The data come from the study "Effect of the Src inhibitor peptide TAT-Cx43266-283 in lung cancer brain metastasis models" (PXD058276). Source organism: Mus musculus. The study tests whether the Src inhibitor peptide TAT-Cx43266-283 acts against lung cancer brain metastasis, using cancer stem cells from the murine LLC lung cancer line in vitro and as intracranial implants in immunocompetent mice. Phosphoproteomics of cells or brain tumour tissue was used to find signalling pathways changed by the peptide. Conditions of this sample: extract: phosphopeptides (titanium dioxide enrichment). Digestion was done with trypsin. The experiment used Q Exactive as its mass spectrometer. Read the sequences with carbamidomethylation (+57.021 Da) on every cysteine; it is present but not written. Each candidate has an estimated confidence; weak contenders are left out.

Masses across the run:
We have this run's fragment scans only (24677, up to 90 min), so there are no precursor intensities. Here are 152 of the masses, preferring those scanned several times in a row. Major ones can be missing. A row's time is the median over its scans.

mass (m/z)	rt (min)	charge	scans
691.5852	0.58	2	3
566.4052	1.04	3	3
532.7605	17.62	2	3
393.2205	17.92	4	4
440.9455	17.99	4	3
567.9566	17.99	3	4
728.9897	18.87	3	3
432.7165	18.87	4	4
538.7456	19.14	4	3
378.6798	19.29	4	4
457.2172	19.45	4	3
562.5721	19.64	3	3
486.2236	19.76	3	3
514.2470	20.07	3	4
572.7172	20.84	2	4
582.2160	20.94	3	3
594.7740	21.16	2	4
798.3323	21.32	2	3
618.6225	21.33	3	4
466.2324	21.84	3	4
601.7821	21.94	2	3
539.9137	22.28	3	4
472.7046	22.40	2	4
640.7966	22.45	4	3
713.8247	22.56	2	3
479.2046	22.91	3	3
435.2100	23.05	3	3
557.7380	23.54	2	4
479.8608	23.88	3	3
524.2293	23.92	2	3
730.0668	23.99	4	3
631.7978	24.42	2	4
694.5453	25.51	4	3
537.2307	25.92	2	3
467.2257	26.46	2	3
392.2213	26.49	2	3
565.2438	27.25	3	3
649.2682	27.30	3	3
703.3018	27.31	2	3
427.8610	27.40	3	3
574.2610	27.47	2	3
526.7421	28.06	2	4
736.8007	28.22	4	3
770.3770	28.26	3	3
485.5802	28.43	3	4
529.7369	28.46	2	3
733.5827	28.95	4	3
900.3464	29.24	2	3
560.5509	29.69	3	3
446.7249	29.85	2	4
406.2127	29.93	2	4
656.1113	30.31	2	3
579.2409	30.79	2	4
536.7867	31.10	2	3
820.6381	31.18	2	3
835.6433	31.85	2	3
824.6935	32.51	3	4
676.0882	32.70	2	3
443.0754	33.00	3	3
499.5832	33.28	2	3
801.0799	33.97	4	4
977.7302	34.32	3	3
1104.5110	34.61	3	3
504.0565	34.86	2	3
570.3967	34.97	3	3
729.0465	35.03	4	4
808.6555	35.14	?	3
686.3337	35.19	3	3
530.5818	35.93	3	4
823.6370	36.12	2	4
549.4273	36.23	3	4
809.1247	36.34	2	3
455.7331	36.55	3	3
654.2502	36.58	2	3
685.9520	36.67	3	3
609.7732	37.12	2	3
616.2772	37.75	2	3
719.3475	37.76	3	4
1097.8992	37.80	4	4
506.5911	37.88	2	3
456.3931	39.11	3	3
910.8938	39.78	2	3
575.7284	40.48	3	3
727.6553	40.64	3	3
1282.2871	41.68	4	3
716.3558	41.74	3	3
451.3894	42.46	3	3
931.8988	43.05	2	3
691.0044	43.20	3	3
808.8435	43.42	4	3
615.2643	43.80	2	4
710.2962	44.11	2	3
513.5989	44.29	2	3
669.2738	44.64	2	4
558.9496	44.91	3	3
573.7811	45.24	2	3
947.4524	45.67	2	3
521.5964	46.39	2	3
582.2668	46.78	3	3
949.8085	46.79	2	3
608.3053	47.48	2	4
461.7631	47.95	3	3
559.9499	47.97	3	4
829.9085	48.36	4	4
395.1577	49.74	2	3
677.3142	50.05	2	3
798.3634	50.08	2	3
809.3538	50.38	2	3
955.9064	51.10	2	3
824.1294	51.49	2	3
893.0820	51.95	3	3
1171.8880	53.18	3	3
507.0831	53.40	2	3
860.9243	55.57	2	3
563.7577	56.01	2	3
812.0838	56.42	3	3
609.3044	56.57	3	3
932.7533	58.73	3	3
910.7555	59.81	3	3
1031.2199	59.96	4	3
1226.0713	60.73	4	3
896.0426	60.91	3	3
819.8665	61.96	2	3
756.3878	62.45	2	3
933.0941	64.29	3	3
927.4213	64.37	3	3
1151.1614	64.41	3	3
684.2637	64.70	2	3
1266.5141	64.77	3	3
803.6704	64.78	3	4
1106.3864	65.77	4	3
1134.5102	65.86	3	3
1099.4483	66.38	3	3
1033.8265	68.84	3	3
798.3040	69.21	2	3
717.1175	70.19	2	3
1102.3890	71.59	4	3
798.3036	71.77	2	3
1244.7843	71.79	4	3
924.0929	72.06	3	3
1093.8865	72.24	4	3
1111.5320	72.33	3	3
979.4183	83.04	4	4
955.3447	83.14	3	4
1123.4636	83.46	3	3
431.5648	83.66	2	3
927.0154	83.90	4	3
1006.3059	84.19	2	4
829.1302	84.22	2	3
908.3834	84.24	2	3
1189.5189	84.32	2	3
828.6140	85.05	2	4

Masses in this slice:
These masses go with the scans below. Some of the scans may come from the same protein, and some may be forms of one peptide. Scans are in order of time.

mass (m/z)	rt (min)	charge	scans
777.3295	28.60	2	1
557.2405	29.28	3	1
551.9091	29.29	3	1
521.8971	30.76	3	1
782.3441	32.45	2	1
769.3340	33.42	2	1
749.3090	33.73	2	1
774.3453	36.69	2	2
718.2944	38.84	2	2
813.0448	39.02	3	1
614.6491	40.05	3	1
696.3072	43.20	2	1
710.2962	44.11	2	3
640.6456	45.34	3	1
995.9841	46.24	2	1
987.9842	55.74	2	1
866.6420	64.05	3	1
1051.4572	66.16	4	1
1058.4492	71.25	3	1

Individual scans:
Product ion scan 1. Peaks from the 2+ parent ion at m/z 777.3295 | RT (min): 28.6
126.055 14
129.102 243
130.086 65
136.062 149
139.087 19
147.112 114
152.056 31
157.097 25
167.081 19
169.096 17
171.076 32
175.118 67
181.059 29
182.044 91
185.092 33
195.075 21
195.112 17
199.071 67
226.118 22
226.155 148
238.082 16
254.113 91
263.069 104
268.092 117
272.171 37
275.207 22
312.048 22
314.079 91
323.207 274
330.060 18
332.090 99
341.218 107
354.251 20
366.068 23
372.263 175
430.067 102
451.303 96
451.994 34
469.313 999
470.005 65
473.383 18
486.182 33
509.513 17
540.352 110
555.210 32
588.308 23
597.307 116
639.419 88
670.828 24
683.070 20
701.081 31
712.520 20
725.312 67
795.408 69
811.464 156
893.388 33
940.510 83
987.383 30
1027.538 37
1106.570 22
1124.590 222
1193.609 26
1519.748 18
Possible sequences:
* DM[+15.9949]S[+79.9663]PSEGDVAPPKK 99%
Fragment matches:
126.055 14 n/a
129.102 243 y1-H2O
130.086 65 y1-NH3
136.062 149 n/a
139.087 19 n/a
147.112 114 y1
152.056 31 n/a
157.097 25 internal PS-CO
167.081 19 internal PS-H2O
169.096 17 internal AP
171.076 32 n/a
175.118 67 n/a
181.059 29 n/a
182.044 91 n/a
185.092 33 internal PS
195.075 21 n/a
195.112 17 internal PP
199.071 67 b2-CH4SO
226.118 22 n/a
226.155 148 internal PK
238.082 16 n/a
254.113 91 n/a
263.069 104 b2
268.092 117 n/a
272.171 37 n/a
275.207 22 y2
312.048 22 n/a
314.079 91 n/a
323.207 274 internal PPK
330.060 18 n/a
332.090 99 b3-H3PO4
341.218 107 n/a
354.251 20 y3-H2O
366.068 23 b3-CH4SO
372.263 175 y3
430.067 102 b3
451.303 96 y4-H2O
451.994 34 n/a
469.313 999 y4
470.005 65 n/a
473.383 18 n/a
486.182 33 internal PSEGD
509.513 17 n/a
540.352 110 y5
555.210 32 n/a
588.308 23 n/a
597.307 116 y12-H3PO4(2+)
639.419 88 y6
670.828 24 y13-H3PO4(2+)
683.070 20 n/a
701.081 31 n/a
712.520 20 n/a
725.312 67 n/a
795.408 69 n/a
811.464 156 y8
893.388 33 n/a
940.510 83 y9
987.383 30 b10-H3PO4
1027.538 37 y10
1106.570 22 y11-H2O
1124.590 222 y11
1193.609 26 y12-H3PO4
1519.748 18 n/a

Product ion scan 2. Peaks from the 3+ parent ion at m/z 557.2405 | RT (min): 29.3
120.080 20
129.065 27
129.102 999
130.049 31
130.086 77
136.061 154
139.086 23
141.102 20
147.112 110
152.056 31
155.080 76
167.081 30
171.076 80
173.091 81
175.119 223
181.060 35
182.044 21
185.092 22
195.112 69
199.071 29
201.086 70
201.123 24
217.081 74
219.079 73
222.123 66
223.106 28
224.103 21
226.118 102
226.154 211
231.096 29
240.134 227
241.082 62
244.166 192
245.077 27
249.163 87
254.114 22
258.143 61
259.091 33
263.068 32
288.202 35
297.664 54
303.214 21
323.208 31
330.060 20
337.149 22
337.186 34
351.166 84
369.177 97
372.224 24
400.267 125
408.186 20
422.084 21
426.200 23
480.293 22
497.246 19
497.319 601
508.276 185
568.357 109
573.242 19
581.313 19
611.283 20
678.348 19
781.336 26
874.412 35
Possible sequences:
* DM[+15.9949]S[+79.9663]PSKDNMAPPKR 70%
* DMS[+79.9663]PSKDNM[+15.9949]APPKR 10%
* DM[+15.9949]SPS[+79.9663]KDNMAPPKR 10%
Same sequence; the site is what is uncertain.
Fragment matches (top candidate):
120.080 20 n/a
129.065 27 n/a
129.102 999 n/a
130.049 31 n/a
130.086 77 n/a
136.061 154 n/a
139.086 23 n/a
141.102 20 n/a
147.112 110 n/a
152.056 31 n/a
155.080 76 n/a
167.081 30 n/a
171.076 80 n/a
173.091 81 n/a
175.119 223 y1
181.060 35 n/a
182.044 21 n/a
185.092 22 n/a
195.112 69 n/a
199.071 29 b2-CH4SO
201.086 70 n/a
201.123 24 n/a
217.081 74 n/a
219.079 73 n/a
222.123 66 n/a
223.106 28 n/a
224.103 21 n/a
226.118 102 n/a
226.154 211 n/a
231.096 29 n/a
240.134 227 n/a
241.082 62 n/a
244.166 192 n/a
245.077 27 n/a
249.163 87 y4(2+)
254.114 22 n/a
258.143 61 n/a
259.091 33 n/a
263.068 32 b2
288.202 35 n/a
297.664 54 n/a
303.214 21 y2
323.208 31 internal PPK
330.060 20 n/a
337.149 22 n/a
337.186 34 n/a
351.166 84 n/a
369.177 97 n/a
372.224 24 n/a
400.267 125 y3
408.186 20 n/a
422.084 21 n/a
426.200 23 n/a
480.293 22 y4-NH3
497.246 19 n/a
497.319 601 y4
508.276 185 n/a
568.357 109 y5
573.242 19 n/a
581.313 19 n/a
611.283 20 n/a
678.348 19 n/a
781.336 26 n/a
874.412 35 n/a

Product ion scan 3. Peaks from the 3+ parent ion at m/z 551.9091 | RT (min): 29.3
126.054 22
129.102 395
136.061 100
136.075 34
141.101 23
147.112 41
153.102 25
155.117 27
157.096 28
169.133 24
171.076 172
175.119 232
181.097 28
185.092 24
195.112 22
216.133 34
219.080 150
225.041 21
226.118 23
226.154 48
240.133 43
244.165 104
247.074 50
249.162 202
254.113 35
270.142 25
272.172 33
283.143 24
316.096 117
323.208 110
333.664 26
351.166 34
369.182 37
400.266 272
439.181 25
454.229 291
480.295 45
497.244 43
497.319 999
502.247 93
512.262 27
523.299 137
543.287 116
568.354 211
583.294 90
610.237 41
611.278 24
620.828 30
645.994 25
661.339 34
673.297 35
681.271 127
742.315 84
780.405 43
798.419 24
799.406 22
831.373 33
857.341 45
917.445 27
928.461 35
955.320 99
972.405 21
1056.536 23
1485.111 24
Possible sequences:
* DMS[+79.9663]PSKDNMAPPKR 99%
Fragment matches:
126.054 22 n/a
129.102 395 n/a
136.061 100 n/a
136.075 34 n/a
141.101 23 n/a
147.112 41 n/a
153.102 25 n/a
155.117 27 n/a
157.096 28 internal PS-CO
169.133 24 n/a
171.076 172 n/a
175.119 232 y1
181.097 28 n/a
185.092 24 internal PS
195.112 22 internal PP
216.133 34 internal SK
219.080 150 a2
225.041 21 n/a
226.118 23 n/a
226.154 48 internal PK
240.133 43 n/a
244.165 104 n/a
247.074 50 b2
249.162 202 y4(2+)
254.113 35 n/a
270.142 25 n/a
272.172 33 n/a
283.143 24 n/a
316.096 117 b3-H3PO4
323.208 110 internal PPK
333.664 26 n/a
351.166 34 n/a
369.182 37 n/a
400.266 272 y3
439.181 25 n/a
454.229 291 n/a
480.295 45 y4-NH3
497.244 43 n/a
497.319 999 y4
502.247 93 n/a
512.262 27 n/a
523.299 137 n/a
543.287 116 n/a
568.354 211 y5
583.294 90 n/a
610.237 41 n/a
611.278 24 n/a
620.828 30 y11(2+)
645.994 25 n/a
661.339 34 n/a
673.297 35 internal PSKDNM
681.271 127 n/a
742.315 84 n/a
780.405 43 n/a
798.419 24 n/a
799.406 22 n/a
831.373 33 n/a
857.341 45 b8-H3PO4
917.445 27 n/a
928.461 35 y8
955.320 99 b8
972.405 21 n/a
1056.536 23 n/a
1485.111 24 n/a

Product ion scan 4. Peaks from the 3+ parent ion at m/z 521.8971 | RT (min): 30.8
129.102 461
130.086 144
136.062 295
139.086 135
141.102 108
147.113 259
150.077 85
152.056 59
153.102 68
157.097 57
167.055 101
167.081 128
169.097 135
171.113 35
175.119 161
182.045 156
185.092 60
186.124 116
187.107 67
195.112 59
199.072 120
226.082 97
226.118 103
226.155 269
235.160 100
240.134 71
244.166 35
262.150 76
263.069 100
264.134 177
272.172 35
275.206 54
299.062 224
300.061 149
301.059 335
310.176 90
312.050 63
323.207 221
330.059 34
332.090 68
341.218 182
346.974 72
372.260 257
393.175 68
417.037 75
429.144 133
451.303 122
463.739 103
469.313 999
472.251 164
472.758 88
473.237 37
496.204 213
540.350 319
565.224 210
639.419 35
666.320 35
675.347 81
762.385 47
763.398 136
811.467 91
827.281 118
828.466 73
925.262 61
Possible sequences:
* DM[+15.9949]S[+79.9663]PPEGDVAPPKK 99%
Fragment matches:
129.102 461 y1-H2O
130.086 144 y1-NH3
136.062 295 n/a
139.086 135 n/a
141.102 108 n/a
147.113 259 y1
150.077 85 n/a
152.056 59 n/a
153.102 68 n/a
157.097 57 n/a
167.055 101 n/a
167.081 128 n/a
169.097 135 n/a
171.113 35 n/a
175.119 161 n/a
182.045 156 n/a
185.092 60 n/a
186.124 116 n/a
187.107 67 n/a
195.112 59 n/a
199.072 120 b2-CH4SO
226.082 97 n/a
226.118 103 n/a
226.155 269 n/a
235.160 100 y4(2+)
240.134 71 n/a
244.166 35 n/a
262.150 76 n/a
263.069 100 b2
264.134 177 n/a
272.172 35 n/a
275.206 54 y2
299.062 224 n/a
300.061 149 n/a
301.059 335 n/a
310.176 90 n/a
312.050 63 n/a
323.207 221 internal PPK
330.059 34 n/a
332.090 68 b3-H3PO4
341.218 182 n/a
346.974 72 n/a
372.260 257 y3
393.175 68 n/a
417.037 75 n/a
429.144 133 b4-H3PO4
451.303 122 y4-H2O
463.739 103 n/a
469.313 999 y4
472.251 164 n/a
472.758 88 n/a
473.237 37 n/a
496.204 213 internal PPEGD
540.350 319 y5
565.224 210 n/a
639.419 35 y6
666.320 35 n/a
675.347 81 n/a
762.385 47 n/a
763.398 136 n/a
811.467 91 y8
827.281 118 b8-H3PO4
828.466 73 n/a
925.262 61 b8

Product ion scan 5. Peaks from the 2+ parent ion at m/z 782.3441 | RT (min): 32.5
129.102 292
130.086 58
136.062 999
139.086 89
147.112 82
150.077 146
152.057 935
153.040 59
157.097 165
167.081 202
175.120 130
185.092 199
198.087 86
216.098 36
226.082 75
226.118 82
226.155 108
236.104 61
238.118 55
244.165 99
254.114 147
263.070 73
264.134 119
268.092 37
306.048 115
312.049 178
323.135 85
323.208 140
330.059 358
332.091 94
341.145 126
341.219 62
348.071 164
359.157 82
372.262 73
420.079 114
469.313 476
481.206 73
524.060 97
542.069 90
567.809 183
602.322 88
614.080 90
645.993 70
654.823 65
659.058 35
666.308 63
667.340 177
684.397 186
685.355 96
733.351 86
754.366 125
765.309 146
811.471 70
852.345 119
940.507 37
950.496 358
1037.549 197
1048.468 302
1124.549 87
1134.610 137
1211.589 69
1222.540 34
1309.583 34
The same neutral mass as scan 4, at another charge, but 2 min later. The peaks in common include that scan's b2, y1, y3, y4 and y8.
Possible sequences:
* DM[+15.9949]S[+79.9663]PPEGDVAPPKK 95%
Fragment matches:
129.102 292 y1-H2O
130.086 58 y1-NH3
136.062 999 n/a
139.086 89 n/a
147.112 82 y1
150.077 146 n/a
152.057 935 n/a
153.040 59 n/a
157.097 165 n/a
167.081 202 n/a
175.120 130 n/a
185.092 199 n/a
198.087 86 n/a
216.098 36 n/a
226.082 75 n/a
226.118 82 n/a
226.155 108 n/a
236.104 61 n/a
238.118 55 n/a
244.165 99 n/a
254.114 147 n/a
263.070 73 b2
264.134 119 n/a
268.092 37 n/a
306.048 115 n/a
312.049 178 n/a
323.135 85 n/a
323.208 140 n/a
330.059 358 n/a
332.091 94 b3-H3PO4
341.145 126 n/a
341.219 62 n/a
348.071 164 n/a
359.157 82 n/a
372.262 73 y3
420.079 114 n/a
469.313 476 y4
481.206 73 n/a
524.060 97 n/a
542.069 90 n/a
567.809 183 y11(2+)
602.322 88 y12-H3PO4(2+)
614.080 90 n/a
645.993 70 n/a
654.823 65 n/a
659.058 35 n/a
666.308 63 n/a
667.340 177 n/a
684.397 186 n/a
685.355 96 n/a
733.351 86 precursor-H3PO4(2+)
754.366 125 n/a
765.309 146 n/a
811.471 70 y8
852.345 119 n/a
940.507 37 y9
950.496 358 n/a
1037.549 197 y10
1048.468 302 n/a
1124.549 87 n/a
1134.610 137 y11
1211.589 69 n/a
1222.540 34 n/a
1309.583 34 n/a

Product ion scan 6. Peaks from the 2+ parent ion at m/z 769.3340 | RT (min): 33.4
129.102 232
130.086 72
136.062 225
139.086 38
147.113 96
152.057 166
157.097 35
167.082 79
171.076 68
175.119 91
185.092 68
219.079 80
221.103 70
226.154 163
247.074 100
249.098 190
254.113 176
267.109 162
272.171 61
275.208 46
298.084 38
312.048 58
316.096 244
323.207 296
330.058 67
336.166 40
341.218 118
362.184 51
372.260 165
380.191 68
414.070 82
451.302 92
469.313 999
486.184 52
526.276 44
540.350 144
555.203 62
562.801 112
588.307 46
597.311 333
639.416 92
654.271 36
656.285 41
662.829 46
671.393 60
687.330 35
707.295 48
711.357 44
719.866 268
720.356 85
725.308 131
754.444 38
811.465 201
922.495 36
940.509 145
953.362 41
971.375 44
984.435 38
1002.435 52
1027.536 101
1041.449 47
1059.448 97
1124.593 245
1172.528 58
Against scan 1, the neutral mass is about 15.99 Da lighter. Shared peaks include scan 1's y3, y4, y5, y6, y8, y9, y10 and y11. Shifted by that mass: scan 1's b2 to 247.07, b3 to 414.07.
Possible sequences:
* DMS[+79.9663]PSEGDVAPPKK 99%
Fragment matches:
129.102 232 y1-H2O
130.086 72 y1-NH3
136.062 225 n/a
139.086 38 n/a
147.113 96 y1
152.057 166 n/a
157.097 35 internal PS-CO
167.082 79 internal PS-H2O
171.076 68 n/a
175.119 91 n/a
185.092 68 internal PS
219.079 80 a2
221.103 70 n/a
226.154 163 internal PK
247.074 100 b2
249.098 190 n/a
254.113 176 n/a
267.109 162 n/a
272.171 61 n/a
275.208 46 y2
298.084 38 n/a
312.048 58 n/a
316.096 244 b3-H3PO4
323.207 296 internal PPK
330.058 67 n/a
336.166 40 n/a
341.218 118 n/a
362.184 51 n/a
372.260 165 y3
380.191 68 n/a
414.070 82 b3
451.302 92 y4-H2O
469.313 999 y4
486.184 52 internal PSEGD
526.276 44 n/a
540.350 144 y5
555.203 62 n/a
562.801 112 y11(2+)
588.307 46 n/a
597.311 333 y12-H3PO4(2+)
639.416 92 y6
654.271 36 n/a
656.285 41 n/a
662.829 46 y13-H3PO4(2+)
671.393 60 n/a
687.330 35 n/a
707.295 48 n/a
711.357 44 n/a
719.866 268 n/a
720.356 85 n/a
725.308 131 n/a
754.444 38 y7
811.465 201 y8
922.495 36 y9-H2O
940.509 145 y9
953.362 41 n/a
971.375 44 b10-H3PO4
984.435 38 n/a
1002.435 52 n/a
1027.536 101 y10
1041.449 47 n/a
1059.448 97 n/a
1124.593 245 y11
1172.528 58 n/a

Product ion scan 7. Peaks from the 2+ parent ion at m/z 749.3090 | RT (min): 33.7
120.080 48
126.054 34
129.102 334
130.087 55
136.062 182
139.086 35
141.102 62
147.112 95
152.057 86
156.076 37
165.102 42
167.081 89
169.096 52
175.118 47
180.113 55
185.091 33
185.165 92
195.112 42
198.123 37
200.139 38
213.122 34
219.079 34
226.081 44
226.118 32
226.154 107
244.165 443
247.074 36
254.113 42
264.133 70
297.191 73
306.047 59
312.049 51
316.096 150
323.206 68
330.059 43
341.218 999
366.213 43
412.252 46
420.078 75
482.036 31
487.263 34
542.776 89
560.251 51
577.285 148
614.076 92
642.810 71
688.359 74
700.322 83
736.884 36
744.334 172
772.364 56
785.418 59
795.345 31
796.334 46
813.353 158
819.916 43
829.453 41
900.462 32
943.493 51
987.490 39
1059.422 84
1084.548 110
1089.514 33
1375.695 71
Relative to scan 3, the neutral mass is about 156.10 Da lighter. Recurring here: scan 3's b2. Shifted by that mass, divided by the ion's charge: scan 3's y3 to 244.17 (y2 here), y4 to 341.22 (y3 here), y5 to 412.25 (y4 here), y8 to 772.36 (y7 here), y11(2+) to 542.78 (y10(2+) here).
Possible sequences:
* DMS[+79.9663]PSKDNMAPPK 99%
Fragment matches:
120.080 48 n/a
126.054 34 n/a
129.102 334 y1-H2O
130.087 55 y1-NH3
136.062 182 n/a
139.086 35 n/a
141.102 62 internal AP-CO
147.112 95 y1
152.057 86 n/a
156.076 37 n/a
165.102 42 n/a
167.081 89 internal PS-H2O
169.096 52 internal AP
175.118 47 n/a
180.113 55 n/a
185.091 33 internal PS
185.165 92 n/a
195.112 42 internal PP
198.123 37 n/a
200.139 38 n/a
213.122 34 n/a
219.079 34 a2
226.081 44 n/a
226.118 32 n/a
226.154 107 y2-H2O
244.165 443 y2
247.074 36 b2
254.113 42 n/a
264.133 70 n/a
297.191 73 n/a
306.047 59 n/a
312.049 51 n/a
316.096 150 b3-H3PO4
323.206 68 y3-H2O
330.059 43 n/a
341.218 999 y3
366.213 43 n/a
412.252 46 y4
420.078 75 n/a
482.036 31 n/a
487.263 34 n/a
542.776 89 y10(2+)
560.251 51 n/a
577.285 148 y11-H3PO4(2+)
614.076 92 n/a
642.810 71 y12-H3PO4(2+)
688.359 74 n/a
700.322 83 precursor-H3PO4(2+)
736.884 36 n/a
744.334 172 n/a
772.364 56 y7
785.418 59 n/a
795.345 31 n/a
796.334 46 n/a
813.353 158 n/a
819.916 43 n/a
829.453 41 n/a
900.462 32 y8
943.493 51 n/a
987.490 39 y9
1059.422 84 b10-H3PO4
1084.548 110 y10
1089.514 33 n/a
1375.695 71 n/a

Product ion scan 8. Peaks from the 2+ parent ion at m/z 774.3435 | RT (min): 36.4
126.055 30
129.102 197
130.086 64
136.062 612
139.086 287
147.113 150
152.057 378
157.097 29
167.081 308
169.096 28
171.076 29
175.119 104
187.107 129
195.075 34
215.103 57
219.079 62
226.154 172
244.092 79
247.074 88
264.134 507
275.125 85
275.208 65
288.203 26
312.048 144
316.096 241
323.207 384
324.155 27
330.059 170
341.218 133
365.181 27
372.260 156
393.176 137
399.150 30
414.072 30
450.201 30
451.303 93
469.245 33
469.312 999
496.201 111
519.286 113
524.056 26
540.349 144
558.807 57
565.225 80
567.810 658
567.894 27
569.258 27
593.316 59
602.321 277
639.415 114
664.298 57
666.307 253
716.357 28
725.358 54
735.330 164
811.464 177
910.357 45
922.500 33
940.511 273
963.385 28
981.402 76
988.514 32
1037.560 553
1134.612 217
Compared with scan 4, this peptide measures about 16.00 Da lighter. The peaks in common include scan 4's y1, y2, y3, y4, y5, y6 and y8. Shifted by that mass: scan 4's b2 to 247.07.
Possible sequences:
* DMS[+79.9663]PPEGDVAPPKK 99%
Fragment matches:
126.055 30 n/a
129.102 197 y1-H2O
130.086 64 y1-NH3
136.062 612 n/a
139.086 287 n/a
147.113 150 y1
152.057 378 n/a
157.097 29 n/a
167.081 308 n/a
169.096 28 internal AP
171.076 29 n/a
175.119 104 n/a
187.107 129 internal DV-CO
195.075 34 n/a
215.103 57 internal DV
219.079 62 a2
226.154 172 internal PK
244.092 79 n/a
247.074 88 b2
264.134 507 n/a
275.125 85 n/a
275.208 65 y2
288.203 26 n/a
312.048 144 n/a
316.096 241 b3-H3PO4
323.207 384 internal PPK
324.155 27 internal PPE
330.059 170 n/a
341.218 133 n/a
365.181 27 n/a
372.260 156 y3
393.176 137 n/a
399.150 30 internal PEGD
414.072 30 b3
450.201 30 n/a
451.303 93 y4-H2O
469.245 33 n/a
469.312 999 y4
496.201 111 internal PPEGD
519.286 113 y10(2+)
524.056 26 n/a
540.349 144 y5
558.807 57 y11-H2O(2+)
565.225 80 n/a
567.810 658 y11(2+)
567.894 27 n/a
569.258 27 internal PEGDVA
593.316 59 n/a
602.321 277 y12-H3PO4(2+)
639.415 114 y6
664.298 57 n/a
666.307 253 n/a
716.357 28 n/a
725.358 54 precursor-H3PO4(2+)
735.330 164 n/a
811.464 177 y8
910.357 45 b9-H3PO4
922.500 33 y9-H2O
940.511 273 y9
963.385 28 n/a
981.402 76 b10-H3PO4
988.514 32 n/a
1037.560 553 y10
1134.612 217 y11

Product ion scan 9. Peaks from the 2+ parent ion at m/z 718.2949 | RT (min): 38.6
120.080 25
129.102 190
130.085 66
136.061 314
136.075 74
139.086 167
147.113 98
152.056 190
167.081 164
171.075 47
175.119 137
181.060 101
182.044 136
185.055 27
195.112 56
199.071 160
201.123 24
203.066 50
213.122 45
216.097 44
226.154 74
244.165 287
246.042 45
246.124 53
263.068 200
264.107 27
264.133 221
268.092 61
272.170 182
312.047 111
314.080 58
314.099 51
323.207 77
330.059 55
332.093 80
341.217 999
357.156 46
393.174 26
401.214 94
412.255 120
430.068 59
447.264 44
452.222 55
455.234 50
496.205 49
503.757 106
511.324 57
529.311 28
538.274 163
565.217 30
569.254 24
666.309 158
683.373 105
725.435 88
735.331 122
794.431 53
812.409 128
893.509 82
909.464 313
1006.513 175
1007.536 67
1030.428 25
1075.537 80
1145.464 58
Against scan 4, the neutral mass is about 128.09 Da lighter. Recurring here: scan 4's b2 and y1. Moved by the same mass: scan 4's y3 to 244.17 (y2 here), y4 to 341.22 (y3 here), y5 to 412.26 (y4 here), y6 to 511.32 (y5 here), y8 to 683.37 (y7 here).
Possible sequences:
* DM[+15.9949]S[+79.9663]PPEGDVAPPK 99%
Fragment matches:
120.080 25 n/a
129.102 190 y1-H2O
130.085 66 y1-NH3
136.061 314 n/a
136.075 74 n/a
139.086 167 n/a
147.113 98 y1
152.056 190 n/a
167.081 164 n/a
171.075 47 n/a
175.119 137 n/a
181.060 101 n/a
182.044 136 n/a
185.055 27 n/a
195.112 56 internal PP
199.071 160 b2-CH4SO
201.123 24 n/a
203.066 50 n/a
213.122 45 n/a
216.097 44 n/a
226.154 74 y2-H2O
244.165 287 y2
246.042 45 n/a
246.124 53 n/a
263.068 200 b2
264.107 27 n/a
264.133 221 n/a
268.092 61 n/a
272.170 182 n/a
312.047 111 n/a
314.080 58 n/a
314.099 51 n/a
323.207 77 y3-H2O
330.059 55 n/a
332.093 80 b3-H3PO4
341.217 999 y3
357.156 46 n/a
393.174 26 n/a
401.214 94 n/a
412.255 120 y4
430.068 59 b3
447.264 44 n/a
452.222 55 n/a
455.234 50 y9(2+)
496.205 49 internal PPEGD
503.757 106 y10(2+)
511.324 57 y5
529.311 28 n/a
538.274 163 y11-H3PO4(2+)
565.217 30 n/a
569.254 24 internal PEGDVA
666.309 158 n/a
683.373 105 y7
725.435 88 n/a
735.331 122 n/a
794.431 53 n/a
812.409 128 y8
893.509 82 n/a
909.464 313 y9
1006.513 175 y10
1007.536 67 n/a
1030.428 25 n/a
1075.537 80 y11-H3PO4
1145.464 58 n/a

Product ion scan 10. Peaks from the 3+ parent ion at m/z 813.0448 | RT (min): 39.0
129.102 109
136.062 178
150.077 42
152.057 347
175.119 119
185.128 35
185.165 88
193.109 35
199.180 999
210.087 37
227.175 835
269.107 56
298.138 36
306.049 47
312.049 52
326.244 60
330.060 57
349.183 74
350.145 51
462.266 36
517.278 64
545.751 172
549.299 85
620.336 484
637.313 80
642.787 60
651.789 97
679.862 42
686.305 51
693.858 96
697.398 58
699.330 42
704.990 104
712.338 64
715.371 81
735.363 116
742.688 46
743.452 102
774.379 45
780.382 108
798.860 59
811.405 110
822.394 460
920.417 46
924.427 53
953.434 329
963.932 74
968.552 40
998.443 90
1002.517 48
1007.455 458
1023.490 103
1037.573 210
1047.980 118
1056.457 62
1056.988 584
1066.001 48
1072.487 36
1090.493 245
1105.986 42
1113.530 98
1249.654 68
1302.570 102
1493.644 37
Possible sequences:
* ILVSSSRPQS[+79.9663]PDHMSDASISSR 99%
Fragment matches:
129.102 109 n/a
136.062 178 n/a
150.077 42 n/a
152.057 347 n/a
175.119 119 y1
185.128 35 n/a
185.165 88 n/a
193.109 35 n/a
199.180 999 a2
210.087 37 n/a
227.175 835 b2
269.107 56 internal HM
298.138 36 n/a
306.049 47 n/a
312.049 52 n/a
326.244 60 b3
330.060 57 n/a
349.183 74 y3
350.145 51 internal PDH
462.266 36 y4
517.278 64 n/a
545.751 172 y10(2+)
549.299 85 y5
620.336 484 y6
637.313 80 n/a
642.787 60 y12-H2O(2+)
651.789 97 y12(2+)
679.862 42 n/a
686.305 51 y13-H3PO4(2+)
693.858 96 b13-H3PO4(2+)
697.398 58 n/a
699.330 42 n/a
704.990 104 n/a
712.338 64 n/a
715.371 81 n/a
735.363 116 y7
742.688 46 n/a
743.452 102 n/a
774.379 45 n/a
780.382 108 precursor-H3PO4(3+)
798.860 59 y15-H3PO4(2+)
811.405 110 n/a
822.394 460 y8
920.417 46 y17-H3PO4(2+)
924.427 53 n/a
953.434 329 y9
963.932 74 y18-H3PO4(2+)
968.552 40 b9
998.443 90 n/a
1002.517 48 n/a
1007.455 458 y19-H3PO4(2+)
1023.490 103 n/a
1037.573 210 b10-H3PO4
1047.980 118 n/a
1056.457 62 n/a
1056.988 584 y20-H3PO4(2+)
1066.001 48 n/a
1072.487 36 y10-H2O
1090.493 245 y10
1105.986 42 y20(2+)
1113.530 98 y21-H3PO4(2+)
1249.654 68 b12-H3PO4
1302.570 102 y12
1493.644 37 n/a

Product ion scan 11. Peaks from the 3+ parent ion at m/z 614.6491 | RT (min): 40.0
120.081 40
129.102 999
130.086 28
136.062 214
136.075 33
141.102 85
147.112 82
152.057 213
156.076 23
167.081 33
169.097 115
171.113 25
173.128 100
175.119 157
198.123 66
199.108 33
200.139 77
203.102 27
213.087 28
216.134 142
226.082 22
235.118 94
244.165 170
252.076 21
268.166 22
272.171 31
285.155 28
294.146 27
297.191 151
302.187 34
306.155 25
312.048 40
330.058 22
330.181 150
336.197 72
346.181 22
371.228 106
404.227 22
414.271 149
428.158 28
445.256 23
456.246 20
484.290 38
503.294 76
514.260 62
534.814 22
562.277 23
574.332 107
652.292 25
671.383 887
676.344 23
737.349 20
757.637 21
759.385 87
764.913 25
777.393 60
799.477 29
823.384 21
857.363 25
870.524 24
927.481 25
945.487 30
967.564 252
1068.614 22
Possible sequences:
* SKS[+79.9663]FLMTPAKPAVTQR 90%
* S[+79.9663]KSFLMTPAKPAVTQR 5%
Same sequence; the site is what is uncertain.
Fragment matches (top candidate):
120.081 40 imm F
129.102 999 n/a
130.086 28 n/a
136.062 214 n/a
136.075 33 n/a
141.102 85 n/a
147.112 82 n/a
152.057 213 n/a
156.076 23 n/a
167.081 33 n/a
169.097 115 n/a
171.113 25 n/a
173.128 100 n/a
175.119 157 y1
198.123 66 b2-H2O
199.108 33 b2-NH3
200.139 77 n/a
203.102 27 n/a
213.087 28 n/a
216.134 142 b2
226.082 22 n/a
235.118 94 n/a
244.165 170 n/a
252.076 21 n/a
268.166 22 internal PAV
272.171 31 n/a
285.155 28 b3-H3PO4
294.146 27 n/a
297.191 151 internal PAK
302.187 34 n/a
306.155 25 n/a
312.048 40 n/a
330.058 22 n/a
330.181 150 n/a
336.197 72 y6(2+)
346.181 22 internal LMT
371.228 106 n/a
404.227 22 y3
414.271 149 n/a
428.158 28 internal S[+79.9663]FL
445.256 23 n/a
456.246 20 n/a
484.290 38 y9(2+)
503.294 76 y4
514.260 62 n/a
534.814 22 y10(2+)
562.277 23 n/a
574.332 107 y5
652.292 25 n/a
671.383 887 y6
676.344 23 b6-H3PO4
737.349 20 n/a
757.637 21 n/a
759.385 87 n/a
764.913 25 y14-H3PO4(2+)
777.393 60 b7-H3PO4
799.477 29 y7
823.384 21 n/a
857.363 25 b7-H2O
870.524 24 y8
927.481 25 n/a
945.487 30 b9-H3PO4
967.564 252 y9
1068.614 22 y10

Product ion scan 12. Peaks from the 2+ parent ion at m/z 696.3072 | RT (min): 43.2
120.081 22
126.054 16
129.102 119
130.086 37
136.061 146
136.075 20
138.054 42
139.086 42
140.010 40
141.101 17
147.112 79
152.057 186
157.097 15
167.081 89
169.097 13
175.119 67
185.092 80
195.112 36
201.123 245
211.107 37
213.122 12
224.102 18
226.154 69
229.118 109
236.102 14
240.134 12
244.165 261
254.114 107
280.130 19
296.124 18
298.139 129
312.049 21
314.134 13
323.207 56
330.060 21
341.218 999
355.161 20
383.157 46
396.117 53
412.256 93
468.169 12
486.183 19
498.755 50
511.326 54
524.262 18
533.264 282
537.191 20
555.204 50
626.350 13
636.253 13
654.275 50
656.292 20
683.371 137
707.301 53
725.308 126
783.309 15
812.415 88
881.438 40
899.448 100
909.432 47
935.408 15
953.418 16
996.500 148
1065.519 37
Possible sequences:
* DLS[+79.9663]PSEGDVAPPK 99%
Fragment matches:
120.081 22 n/a
126.054 16 n/a
129.102 119 y1-H2O
130.086 37 y1-NH3
136.061 146 n/a
136.075 20 n/a
138.054 42 n/a
139.086 42 n/a
140.010 40 n/a
141.101 17 internal AP-CO
147.112 79 y1
152.057 186 n/a
157.097 15 internal PS-CO
167.081 89 internal PS-H2O
169.097 13 internal AP
175.119 67 n/a
185.092 80 internal PS
195.112 36 internal PP
201.123 245 a2
211.107 37 b2-H2O
213.122 12 n/a
224.102 18 n/a
226.154 69 y2-H2O
229.118 109 b2
236.102 14 n/a
240.134 12 n/a
244.165 261 y2
254.114 107 n/a
280.130 19 n/a
296.124 18 internal PSE-H2O
298.139 129 b3-H3PO4
312.049 21 n/a
314.134 13 internal PSE
323.207 56 y3-H2O
330.060 21 n/a
341.218 999 y3
355.161 20 n/a
383.157 46 n/a
396.117 53 b3
412.256 93 y4
468.169 12 n/a
486.183 19 internal PSEGD
498.755 50 y10(2+)
511.326 54 y5
524.262 18 n/a
533.264 282 y11-H3PO4(2+)
537.191 20 n/a
555.204 50 n/a
626.350 13 y6
636.253 13 n/a
654.275 50 n/a
656.292 20 n/a
683.371 137 y7
707.301 53 n/a
725.308 126 n/a
783.309 15 b8-H3PO4
812.415 88 y8
881.438 40 y9-H2O
899.448 100 y9
909.432 47 n/a
935.408 15 n/a
953.418 16 b10-H3PO4
996.500 148 y10
1065.519 37 y11-H3PO4

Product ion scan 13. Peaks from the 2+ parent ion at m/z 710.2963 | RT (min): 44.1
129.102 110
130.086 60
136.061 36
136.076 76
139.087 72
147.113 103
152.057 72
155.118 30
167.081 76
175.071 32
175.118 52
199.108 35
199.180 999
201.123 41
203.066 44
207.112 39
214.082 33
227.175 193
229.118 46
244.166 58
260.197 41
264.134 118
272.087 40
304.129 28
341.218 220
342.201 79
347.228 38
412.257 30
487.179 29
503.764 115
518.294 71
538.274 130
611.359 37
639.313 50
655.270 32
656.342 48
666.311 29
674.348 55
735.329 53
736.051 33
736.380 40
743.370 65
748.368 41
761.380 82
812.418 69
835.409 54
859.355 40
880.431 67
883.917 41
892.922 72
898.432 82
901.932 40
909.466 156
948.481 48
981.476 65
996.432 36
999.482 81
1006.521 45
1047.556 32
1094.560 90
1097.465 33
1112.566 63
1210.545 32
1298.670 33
Relative to scan 9, this peptide measures about 16.00 Da lighter. Shared peaks include scan 9's y1, y2, y3, y4, y8, y9, y10 and y10(2+).
Possible sequences:
* DMS[+79.9663]PPEGDVAPPK 99%
Fragment matches:
129.102 110 y1-H2O
130.086 60 y1-NH3
136.061 36 n/a
136.076 76 n/a
139.087 72 n/a
147.113 103 y1
152.057 72 n/a
155.118 30 n/a
167.081 76 n/a
175.071 32 n/a
175.118 52 n/a
199.108 35 n/a
199.180 999 n/a
201.123 41 n/a
203.066 44 n/a
207.112 39 n/a
214.082 33 n/a
227.175 193 n/a
229.118 46 n/a
244.166 58 y2
260.197 41 n/a
264.134 118 n/a
272.087 40 n/a
304.129 28 n/a
341.218 220 y3
342.201 79 n/a
347.228 38 n/a
412.257 30 y4
487.179 29 n/a
503.764 115 y10(2+)
518.294 71 n/a
538.274 130 y11-H3PO4(2+)
611.359 37 n/a
639.313 50 n/a
655.270 32 n/a
656.342 48 n/a
666.311 29 n/a
674.348 55 n/a
735.329 53 n/a
736.051 33 n/a
736.380 40 n/a
743.370 65 n/a
748.368 41 n/a
761.380 82 n/a
812.418 69 y8
835.409 54 n/a
859.355 40 n/a
880.431 67 n/a
883.917 41 n/a
892.922 72 n/a
898.432 82 n/a
901.932 40 n/a
909.466 156 y9
948.481 48 n/a
981.476 65 n/a
996.432 36 n/a
999.482 81 n/a
1006.521 45 y10
1047.556 32 n/a
1094.560 90 n/a
1097.465 33 n/a
1112.566 63 n/a
1210.545 32 n/a
1298.670 33 n/a

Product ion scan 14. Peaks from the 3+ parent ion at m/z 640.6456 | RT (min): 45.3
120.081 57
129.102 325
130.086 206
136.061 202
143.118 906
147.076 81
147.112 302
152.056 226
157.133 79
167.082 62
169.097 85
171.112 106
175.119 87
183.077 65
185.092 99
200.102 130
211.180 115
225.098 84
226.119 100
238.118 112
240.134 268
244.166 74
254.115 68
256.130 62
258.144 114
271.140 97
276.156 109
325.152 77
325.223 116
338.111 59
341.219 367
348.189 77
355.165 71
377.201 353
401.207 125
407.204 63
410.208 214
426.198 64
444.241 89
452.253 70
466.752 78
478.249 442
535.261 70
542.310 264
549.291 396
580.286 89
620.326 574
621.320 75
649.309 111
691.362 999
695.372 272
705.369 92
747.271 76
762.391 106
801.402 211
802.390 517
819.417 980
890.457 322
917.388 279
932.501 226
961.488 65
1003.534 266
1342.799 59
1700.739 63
Possible sequences:
* GIS[+79.9663]LSHQNLAQAAATTEK 95%
Fragment matches:
120.081 57 n/a
129.102 325 y1-H2O
130.086 206 y1-NH3
136.061 202 n/a
143.118 906 a2
147.076 81 n/a
147.112 302 y1
152.056 226 n/a
157.133 79 n/a
167.082 62 n/a
169.097 85 n/a
171.112 106 b2
175.119 87 n/a
183.077 65 n/a
185.092 99 n/a
200.102 130 internal AQ
211.180 115 n/a
225.098 84 internal SH
226.119 100 n/a
238.118 112 n/a
240.134 268 b3-H3PO4
244.166 74 n/a
254.115 68 n/a
256.130 62 n/a
258.144 114 y2-H2O
271.140 97 internal AQA
276.156 109 y2
325.152 77 n/a
325.223 116 n/a
338.111 59 b3
341.219 367 n/a
348.189 77 n/a
355.165 71 n/a
377.201 353 y3
401.207 125 y8-H2O(2+)
407.204 63 n/a
410.208 214 y8(2+)
426.198 64 n/a
444.241 89 n/a
452.253 70 n/a
466.752 78 b9-H3PO4(2+)
478.249 442 y4
535.261 70 n/a
542.310 264 n/a
549.291 396 y5
580.286 89 n/a
620.326 574 y6
621.320 75 n/a
649.309 111 n/a
691.362 999 y7
695.372 272 n/a
705.369 92 b7-H3PO4
747.271 76 n/a
762.391 106 n/a
801.402 211 y8-H2O
802.390 517 y8-NH3
819.417 980 y8
890.457 322 y9
917.388 279 b8
932.501 226 b9-H3PO4
961.488 65 n/a
1003.534 266 y10
1342.799 59 n/a
1700.739 63 n/a

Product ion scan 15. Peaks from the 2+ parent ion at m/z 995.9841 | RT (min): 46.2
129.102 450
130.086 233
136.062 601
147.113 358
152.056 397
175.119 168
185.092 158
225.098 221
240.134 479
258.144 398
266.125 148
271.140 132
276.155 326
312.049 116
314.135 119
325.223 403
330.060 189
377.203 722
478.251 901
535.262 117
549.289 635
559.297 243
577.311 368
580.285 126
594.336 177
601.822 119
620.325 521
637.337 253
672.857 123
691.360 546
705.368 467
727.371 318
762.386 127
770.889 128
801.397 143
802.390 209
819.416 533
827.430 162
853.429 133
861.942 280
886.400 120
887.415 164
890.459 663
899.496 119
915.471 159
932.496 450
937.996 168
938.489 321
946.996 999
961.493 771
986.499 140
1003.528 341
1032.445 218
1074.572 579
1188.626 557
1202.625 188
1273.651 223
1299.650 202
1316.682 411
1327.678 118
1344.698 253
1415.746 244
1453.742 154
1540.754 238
Possible sequences:
* GIS[+79.9663]LSHQNLAAQAAATTEK 99%
Fragment matches:
129.102 450 y1-H2O
130.086 233 y1-NH3
136.062 601 n/a
147.113 358 y1
152.056 397 n/a
175.119 168 n/a
185.092 158 n/a
225.098 221 internal SH
240.134 479 b3-H3PO4
258.144 398 y2-H2O
266.125 148 internal HQ
271.140 132 internal AAQ
276.155 326 y2
312.049 116 n/a
314.135 119 n/a
325.223 403 n/a
330.060 189 n/a
377.203 722 y3
478.251 901 y4
535.262 117 n/a
549.289 635 y5
559.297 243 n/a
577.311 368 b6-H3PO4
580.285 126 n/a
594.336 177 n/a
601.822 119 b12-H3PO4(2+)
620.325 521 y6
637.337 253 b13-H3PO4(2+)
672.857 123 b14-H3PO4(2+)
691.360 546 y7
705.368 467 b7-H3PO4
727.371 318 y14(2+)
762.386 127 n/a
770.889 128 y15(2+)
801.397 143 n/a
802.390 209 y8-NH3
819.416 533 y8
827.430 162 y16(2+)
853.429 133 n/a
861.942 280 y17-H3PO4(2+)
886.400 120 n/a
887.415 164 n/a
890.459 663 y9
899.496 119 n/a
915.471 159 n/a
932.496 450 b9-H3PO4
937.996 168 n/a
938.489 321 n/a
946.996 999 precursor-H3PO4(2+)
961.493 771 y10
986.499 140 n/a
1003.528 341 b10-H3PO4
1032.445 218 n/a
1074.572 579 y11
1188.626 557 y12
1202.625 188 b12-H3PO4
1273.651 223 b13-H3PO4
1299.650 202 y13-NH3
1316.682 411 y13
1327.678 118 n/a
1344.698 253 b14-H3PO4
1415.746 244 b15-H3PO4
1453.742 154 y14
1540.754 238 y15

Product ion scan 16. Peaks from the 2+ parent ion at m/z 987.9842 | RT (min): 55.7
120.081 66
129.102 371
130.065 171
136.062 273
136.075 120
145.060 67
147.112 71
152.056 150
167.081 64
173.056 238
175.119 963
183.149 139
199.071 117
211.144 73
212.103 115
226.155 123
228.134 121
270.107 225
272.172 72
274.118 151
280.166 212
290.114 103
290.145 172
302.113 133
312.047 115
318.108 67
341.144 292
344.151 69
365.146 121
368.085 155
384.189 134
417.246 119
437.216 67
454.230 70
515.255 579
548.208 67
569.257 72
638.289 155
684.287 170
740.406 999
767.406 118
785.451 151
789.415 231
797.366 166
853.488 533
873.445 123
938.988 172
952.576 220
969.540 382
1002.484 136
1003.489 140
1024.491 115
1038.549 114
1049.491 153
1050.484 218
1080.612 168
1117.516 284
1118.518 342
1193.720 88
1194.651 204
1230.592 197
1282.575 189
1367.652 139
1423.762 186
Possible sequences:
* S[+79.9663]EAALDDLQVLPKPQDR 99%
Fragment matches:
120.081 66 n/a
129.102 371 n/a
130.065 171 n/a
136.062 273 n/a
136.075 120 n/a
145.060 67 n/a
147.112 71 n/a
152.056 150 n/a
167.081 64 n/a
173.056 238 n/a
175.119 963 y1
183.149 139 internal LP-CO
199.071 117 b2-H3PO4
211.144 73 internal LP
212.103 115 n/a
226.155 123 internal PK
228.134 121 internal QV
270.107 225 b3-H3PO4
272.172 72 n/a
274.118 151 n/a
280.166 212 n/a
290.114 103 n/a
290.145 172 y2
302.113 133 n/a
312.047 115 n/a
318.108 67 n/a
341.144 292 b4-H3PO4
344.151 69 n/a
365.146 121 n/a
368.085 155 b3
384.189 134 n/a
417.246 119 n/a
437.216 67 n/a
454.230 70 b5-H3PO4
515.255 579 y4
548.208 67 n/a
569.257 72 b6-H3PO4
638.289 155 n/a
684.287 170 b7-H3PO4
740.406 999 y6
767.406 118 n/a
785.451 151 n/a
789.415 231 n/a
797.366 166 b8-H3PO4
853.488 533 y7
873.445 123 n/a
938.988 172 precursor-H3PO4(2+)
952.576 220 n/a
969.540 382 n/a
1002.484 136 n/a
1003.489 140 n/a
1024.491 115 b10-H3PO4
1038.549 114 n/a
1049.491 153 n/a
1050.484 218 n/a
1080.612 168 y9
1117.516 284 n/a
1118.518 342 n/a
1193.720 88 y10
1194.651 204 n/a
1230.592 197 n/a
1282.575 189 n/a
1367.652 139 n/a
1423.762 186 y12

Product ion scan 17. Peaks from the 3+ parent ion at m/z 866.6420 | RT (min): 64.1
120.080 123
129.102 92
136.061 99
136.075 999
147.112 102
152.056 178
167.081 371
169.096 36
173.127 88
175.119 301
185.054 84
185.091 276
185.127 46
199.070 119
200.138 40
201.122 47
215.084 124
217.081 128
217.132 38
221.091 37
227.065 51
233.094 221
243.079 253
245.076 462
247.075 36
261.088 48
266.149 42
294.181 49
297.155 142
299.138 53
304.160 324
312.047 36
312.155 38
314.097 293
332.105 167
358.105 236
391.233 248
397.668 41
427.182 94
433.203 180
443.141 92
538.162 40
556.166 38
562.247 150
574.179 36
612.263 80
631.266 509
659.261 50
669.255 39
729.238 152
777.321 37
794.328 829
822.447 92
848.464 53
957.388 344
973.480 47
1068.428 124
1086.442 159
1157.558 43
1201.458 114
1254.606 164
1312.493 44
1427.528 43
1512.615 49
Possible sequences:
* EMDES[+79.9663]LANLSEDEYYS[+79.9663]EEER 65%
* EMDESLANLS[+79.9663]EDEYYS[+79.9663]EEER 35%
Same sequence; the site is what is uncertain.
Fragment matches (top candidate):
120.080 123 n/a
129.102 92 n/a
136.061 99 n/a
136.075 999 imm Y
147.112 102 n/a
152.056 178 n/a
167.081 371 n/a
169.096 36 n/a
173.127 88 internal LS-CO
175.119 301 y1
185.054 84 n/a
185.091 276 n/a
185.127 46 internal LA
199.070 119 internal SE-H2O
200.138 40 n/a
201.122 47 internal LS
215.084 124 n/a
217.081 128 internal SE
217.132 38 n/a
221.091 37 n/a
227.065 51 internal DE-H2O
233.094 221 a2
243.079 253 b2-H2O
245.076 462 internal DE
247.075 36 internal MD
261.088 48 b2
266.149 42 n/a
294.181 49 n/a
297.155 142 n/a
299.138 53 n/a
304.160 324 y2
312.047 36 n/a
312.155 38 n/a
314.097 293 internal SED-H2O
332.105 167 internal SED
358.105 236 b3-H2O
391.233 248 n/a
397.668 41 y6-H3PO4(2+)
427.182 94 n/a
433.203 180 y3
443.141 92 n/a
538.162 40 n/a
556.166 38 n/a
562.247 150 y4
574.179 36 b5-H3PO4
612.263 80 n/a
631.266 509 y5-H3PO4
659.261 50 n/a
669.255 39 n/a
729.238 152 y5
777.321 37 n/a
794.328 829 y6-H3PO4
822.447 92 n/a
848.464 53 n/a
957.388 344 y7-H3PO4
973.480 47 n/a
1068.428 124 n/a
1086.442 159 y8-H3PO4
1157.558 43 n/a
1201.458 114 y9-H3PO4
1254.606 164 n/a
1312.493 44 n/a
1427.528 43 n/a
1512.615 49 n/a

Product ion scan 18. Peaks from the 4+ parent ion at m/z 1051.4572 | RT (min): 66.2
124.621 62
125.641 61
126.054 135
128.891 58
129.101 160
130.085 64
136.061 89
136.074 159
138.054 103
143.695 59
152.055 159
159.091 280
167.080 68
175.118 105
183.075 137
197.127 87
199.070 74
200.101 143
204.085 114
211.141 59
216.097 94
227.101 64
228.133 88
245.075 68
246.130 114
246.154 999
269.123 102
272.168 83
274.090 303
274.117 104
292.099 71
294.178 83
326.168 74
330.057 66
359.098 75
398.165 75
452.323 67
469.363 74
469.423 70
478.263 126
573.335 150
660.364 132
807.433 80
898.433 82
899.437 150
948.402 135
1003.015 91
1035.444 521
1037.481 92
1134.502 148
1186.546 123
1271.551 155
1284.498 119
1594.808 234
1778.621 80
Possible sequences:
* AQS[+79.9663]ECLSDLSWTLDEEDYEEKPLLHVSMEETPDAR 25%
* AQSECLS[+79.9663]DLSWTLDEEDYEEKPLLHVSMEETPDAR 20%
* AQSECLSDLS[+79.9663]WTLDEEDYEEKPLLHVSMEETPDAR 20%
* AQSECLSDLSWTLDEEDY[+79.9663]EEKPLLHVSMEETPDAR 15%
Same sequence; the site is what is uncertain.
Fragment matches (top candidate):
124.621 62 n/a
125.641 61 n/a
126.054 135 n/a
128.891 58 n/a
129.101 160 n/a
130.085 64 n/a
136.061 89 n/a
136.074 159 imm Y
138.054 103 n/a
143.695 59 n/a
152.055 159 n/a
159.091 280 imm W
167.080 68 n/a
175.118 105 y1
183.075 137 b2-NH3
197.127 87 n/a
199.070 74 n/a
200.101 143 b2
204.085 114 n/a
211.141 59 internal PL
216.097 94 n/a
227.101 64 n/a
228.133 88 n/a
245.075 68 internal DE
246.130 114 n/a
246.154 999 y2
269.123 102 b3-H3PO4
272.168 83 n/a
274.090 303 n/a
274.117 104 internal SW
292.099 71 n/a
294.178 83 n/a
326.168 74 n/a
330.057 66 n/a
359.098 75 n/a
398.165 75 b4-H3PO4
452.323 67 internal KPLL
469.363 74 n/a
469.423 70 n/a
478.263 126 n/a
573.335 150 n/a
660.364 132 n/a
807.433 80 n/a
898.433 82 n/a
899.437 150 n/a
948.402 135 y8
1003.015 91 n/a
1035.444 521 y9
1037.481 92 n/a
1134.502 148 y10
1186.546 123 n/a
1271.551 155 y11
1284.498 119 n/a
1594.808 234 n/a
1778.621 80 n/a

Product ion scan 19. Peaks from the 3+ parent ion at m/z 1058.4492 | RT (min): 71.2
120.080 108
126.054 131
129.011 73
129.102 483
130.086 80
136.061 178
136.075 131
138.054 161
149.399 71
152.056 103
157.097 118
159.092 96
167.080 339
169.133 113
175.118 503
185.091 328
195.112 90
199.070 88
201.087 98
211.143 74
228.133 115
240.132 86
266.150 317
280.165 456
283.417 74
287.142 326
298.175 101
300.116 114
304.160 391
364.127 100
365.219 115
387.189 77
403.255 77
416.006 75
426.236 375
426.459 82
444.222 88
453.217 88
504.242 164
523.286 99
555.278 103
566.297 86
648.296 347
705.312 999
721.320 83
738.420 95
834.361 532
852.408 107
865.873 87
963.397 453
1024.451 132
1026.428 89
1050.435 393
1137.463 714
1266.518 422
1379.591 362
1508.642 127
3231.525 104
Possible sequences:
* [+42.0106]-MLPSLQES[+79.9663]LDGDEKELESSEEGGSAEER 55%
* [+42.0106]-MLPS[+79.9663]LQESLDGDEKELESSEEGGSAEER 35%
Same sequence; the site is what is uncertain.
Fragment matches (top candidate):
120.080 108 n/a
126.054 131 n/a
129.011 73 n/a
129.102 483 n/a
130.086 80 n/a
136.061 178 n/a
136.075 131 n/a
138.054 161 n/a
149.399 71 n/a
152.056 103 n/a
157.097 118 internal PS-CO
159.092 96 n/a
167.080 339 internal PS-H2O
169.133 113 n/a
175.118 503 y1
185.091 328 internal PS
195.112 90 n/a
199.070 88 n/a
201.087 98 internal AE
211.143 74 internal LP
228.133 115 n/a
240.132 86 n/a
266.150 317 n/a
280.165 456 internal LPS-H2O
283.417 74 n/a
287.142 326 b2
298.175 101 internal LPS
300.116 114 n/a
304.160 391 y2
364.127 100 n/a
365.219 115 n/a
387.189 77 internal EKE
403.255 77 n/a
416.006 75 n/a
426.236 375 internal PSLQ
426.459 82 n/a
444.222 88 n/a
453.217 88 b4-H2O
504.242 164 y4
523.286 99 n/a
555.278 103 internal PSLQE
566.297 86 b5-H2O
648.296 347 y6
705.312 999 y7
721.320 83 n/a
738.420 95 n/a
834.361 532 y8
852.408 107 n/a
865.873 87 n/a
963.397 453 y9
1024.451 132 n/a
1026.428 89 n/a
1050.435 393 y10
1137.463 714 y11
1266.518 422 y12
1379.591 362 y13
1508.642 127 y14
3231.525 104 n/a

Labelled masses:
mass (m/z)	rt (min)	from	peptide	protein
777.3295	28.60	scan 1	DM[+15.9949]S[+79.9663]PSEGDVAPPKK	Cracdl
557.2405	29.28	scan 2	DM[+15.9949]S[+79.9663]PSKDNMAPPKR (site uncertain)	Cracdl
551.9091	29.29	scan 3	DMS[+79.9663]PSKDNMAPPKR	Cracdl
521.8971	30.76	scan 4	DM[+15.9949]S[+79.9663]PPEGDVAPPKK	Cracdl
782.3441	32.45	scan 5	DM[+15.9949]S[+79.9663]PPEGDVAPPKK	Cracdl
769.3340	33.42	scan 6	DMS[+79.9663]PSEGDVAPPKK	Cracdl
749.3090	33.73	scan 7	DMS[+79.9663]PSKDNMAPPK	Cracdl
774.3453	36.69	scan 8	DMS[+79.9663]PPEGDVAPPKK	Cracdl
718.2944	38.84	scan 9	DM[+15.9949]S[+79.9663]PPEGDVAPPK	Cracdl
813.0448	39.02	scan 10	ILVSSSRPQS[+79.9663]PDHMSDASISSR	Cracdl
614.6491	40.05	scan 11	SKS[+79.9663]FLMTPAKPAVTQR (site uncertain)	Cracdl
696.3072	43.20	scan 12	DLS[+79.9663]PSEGDVAPPK	Cracdl
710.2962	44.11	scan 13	DMS[+79.9663]PPEGDVAPPK	Cracdl
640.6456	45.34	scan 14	GIS[+79.9663]LSHQNLAQAAATTEK	Cracdl
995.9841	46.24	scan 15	GIS[+79.9663]LSHQNLAAQAAATTEK	a variant or close relative of Cracdl
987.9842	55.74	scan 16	S[+79.9663]EAALDDLQVLPKPQDR	Cracdl
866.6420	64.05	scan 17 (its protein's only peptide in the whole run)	EMDES[+79.9663]LANLSEDEYYS[+79.9663]EEER (site uncertain)	Kdm1a (rests on one peptide)
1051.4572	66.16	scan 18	AQS[+79.9663]ECLSDLSWTLDEEDYEEKPLLHVSMEETPDAR (only a guess)	Cracdl, if the peptide is right
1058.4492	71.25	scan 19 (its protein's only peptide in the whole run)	[+42.0106]-MLPSLQES[+79.9663]LDGDEKELESSEEGGSAEER (site uncertain)	Protein Njmu-R1 (Q9CYI0) (rests on one peptide)

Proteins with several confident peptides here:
- Scans 1, 2, 3, 4, 5, 6, 7, 8, 9, 10, 11, 12, 13, 14, 15 and 16: 11 peptides of Capping protein inhibiting regulator of actin like (Cracdl, E9Q3M9) or of its close relatives. Scan 18 may belong here too.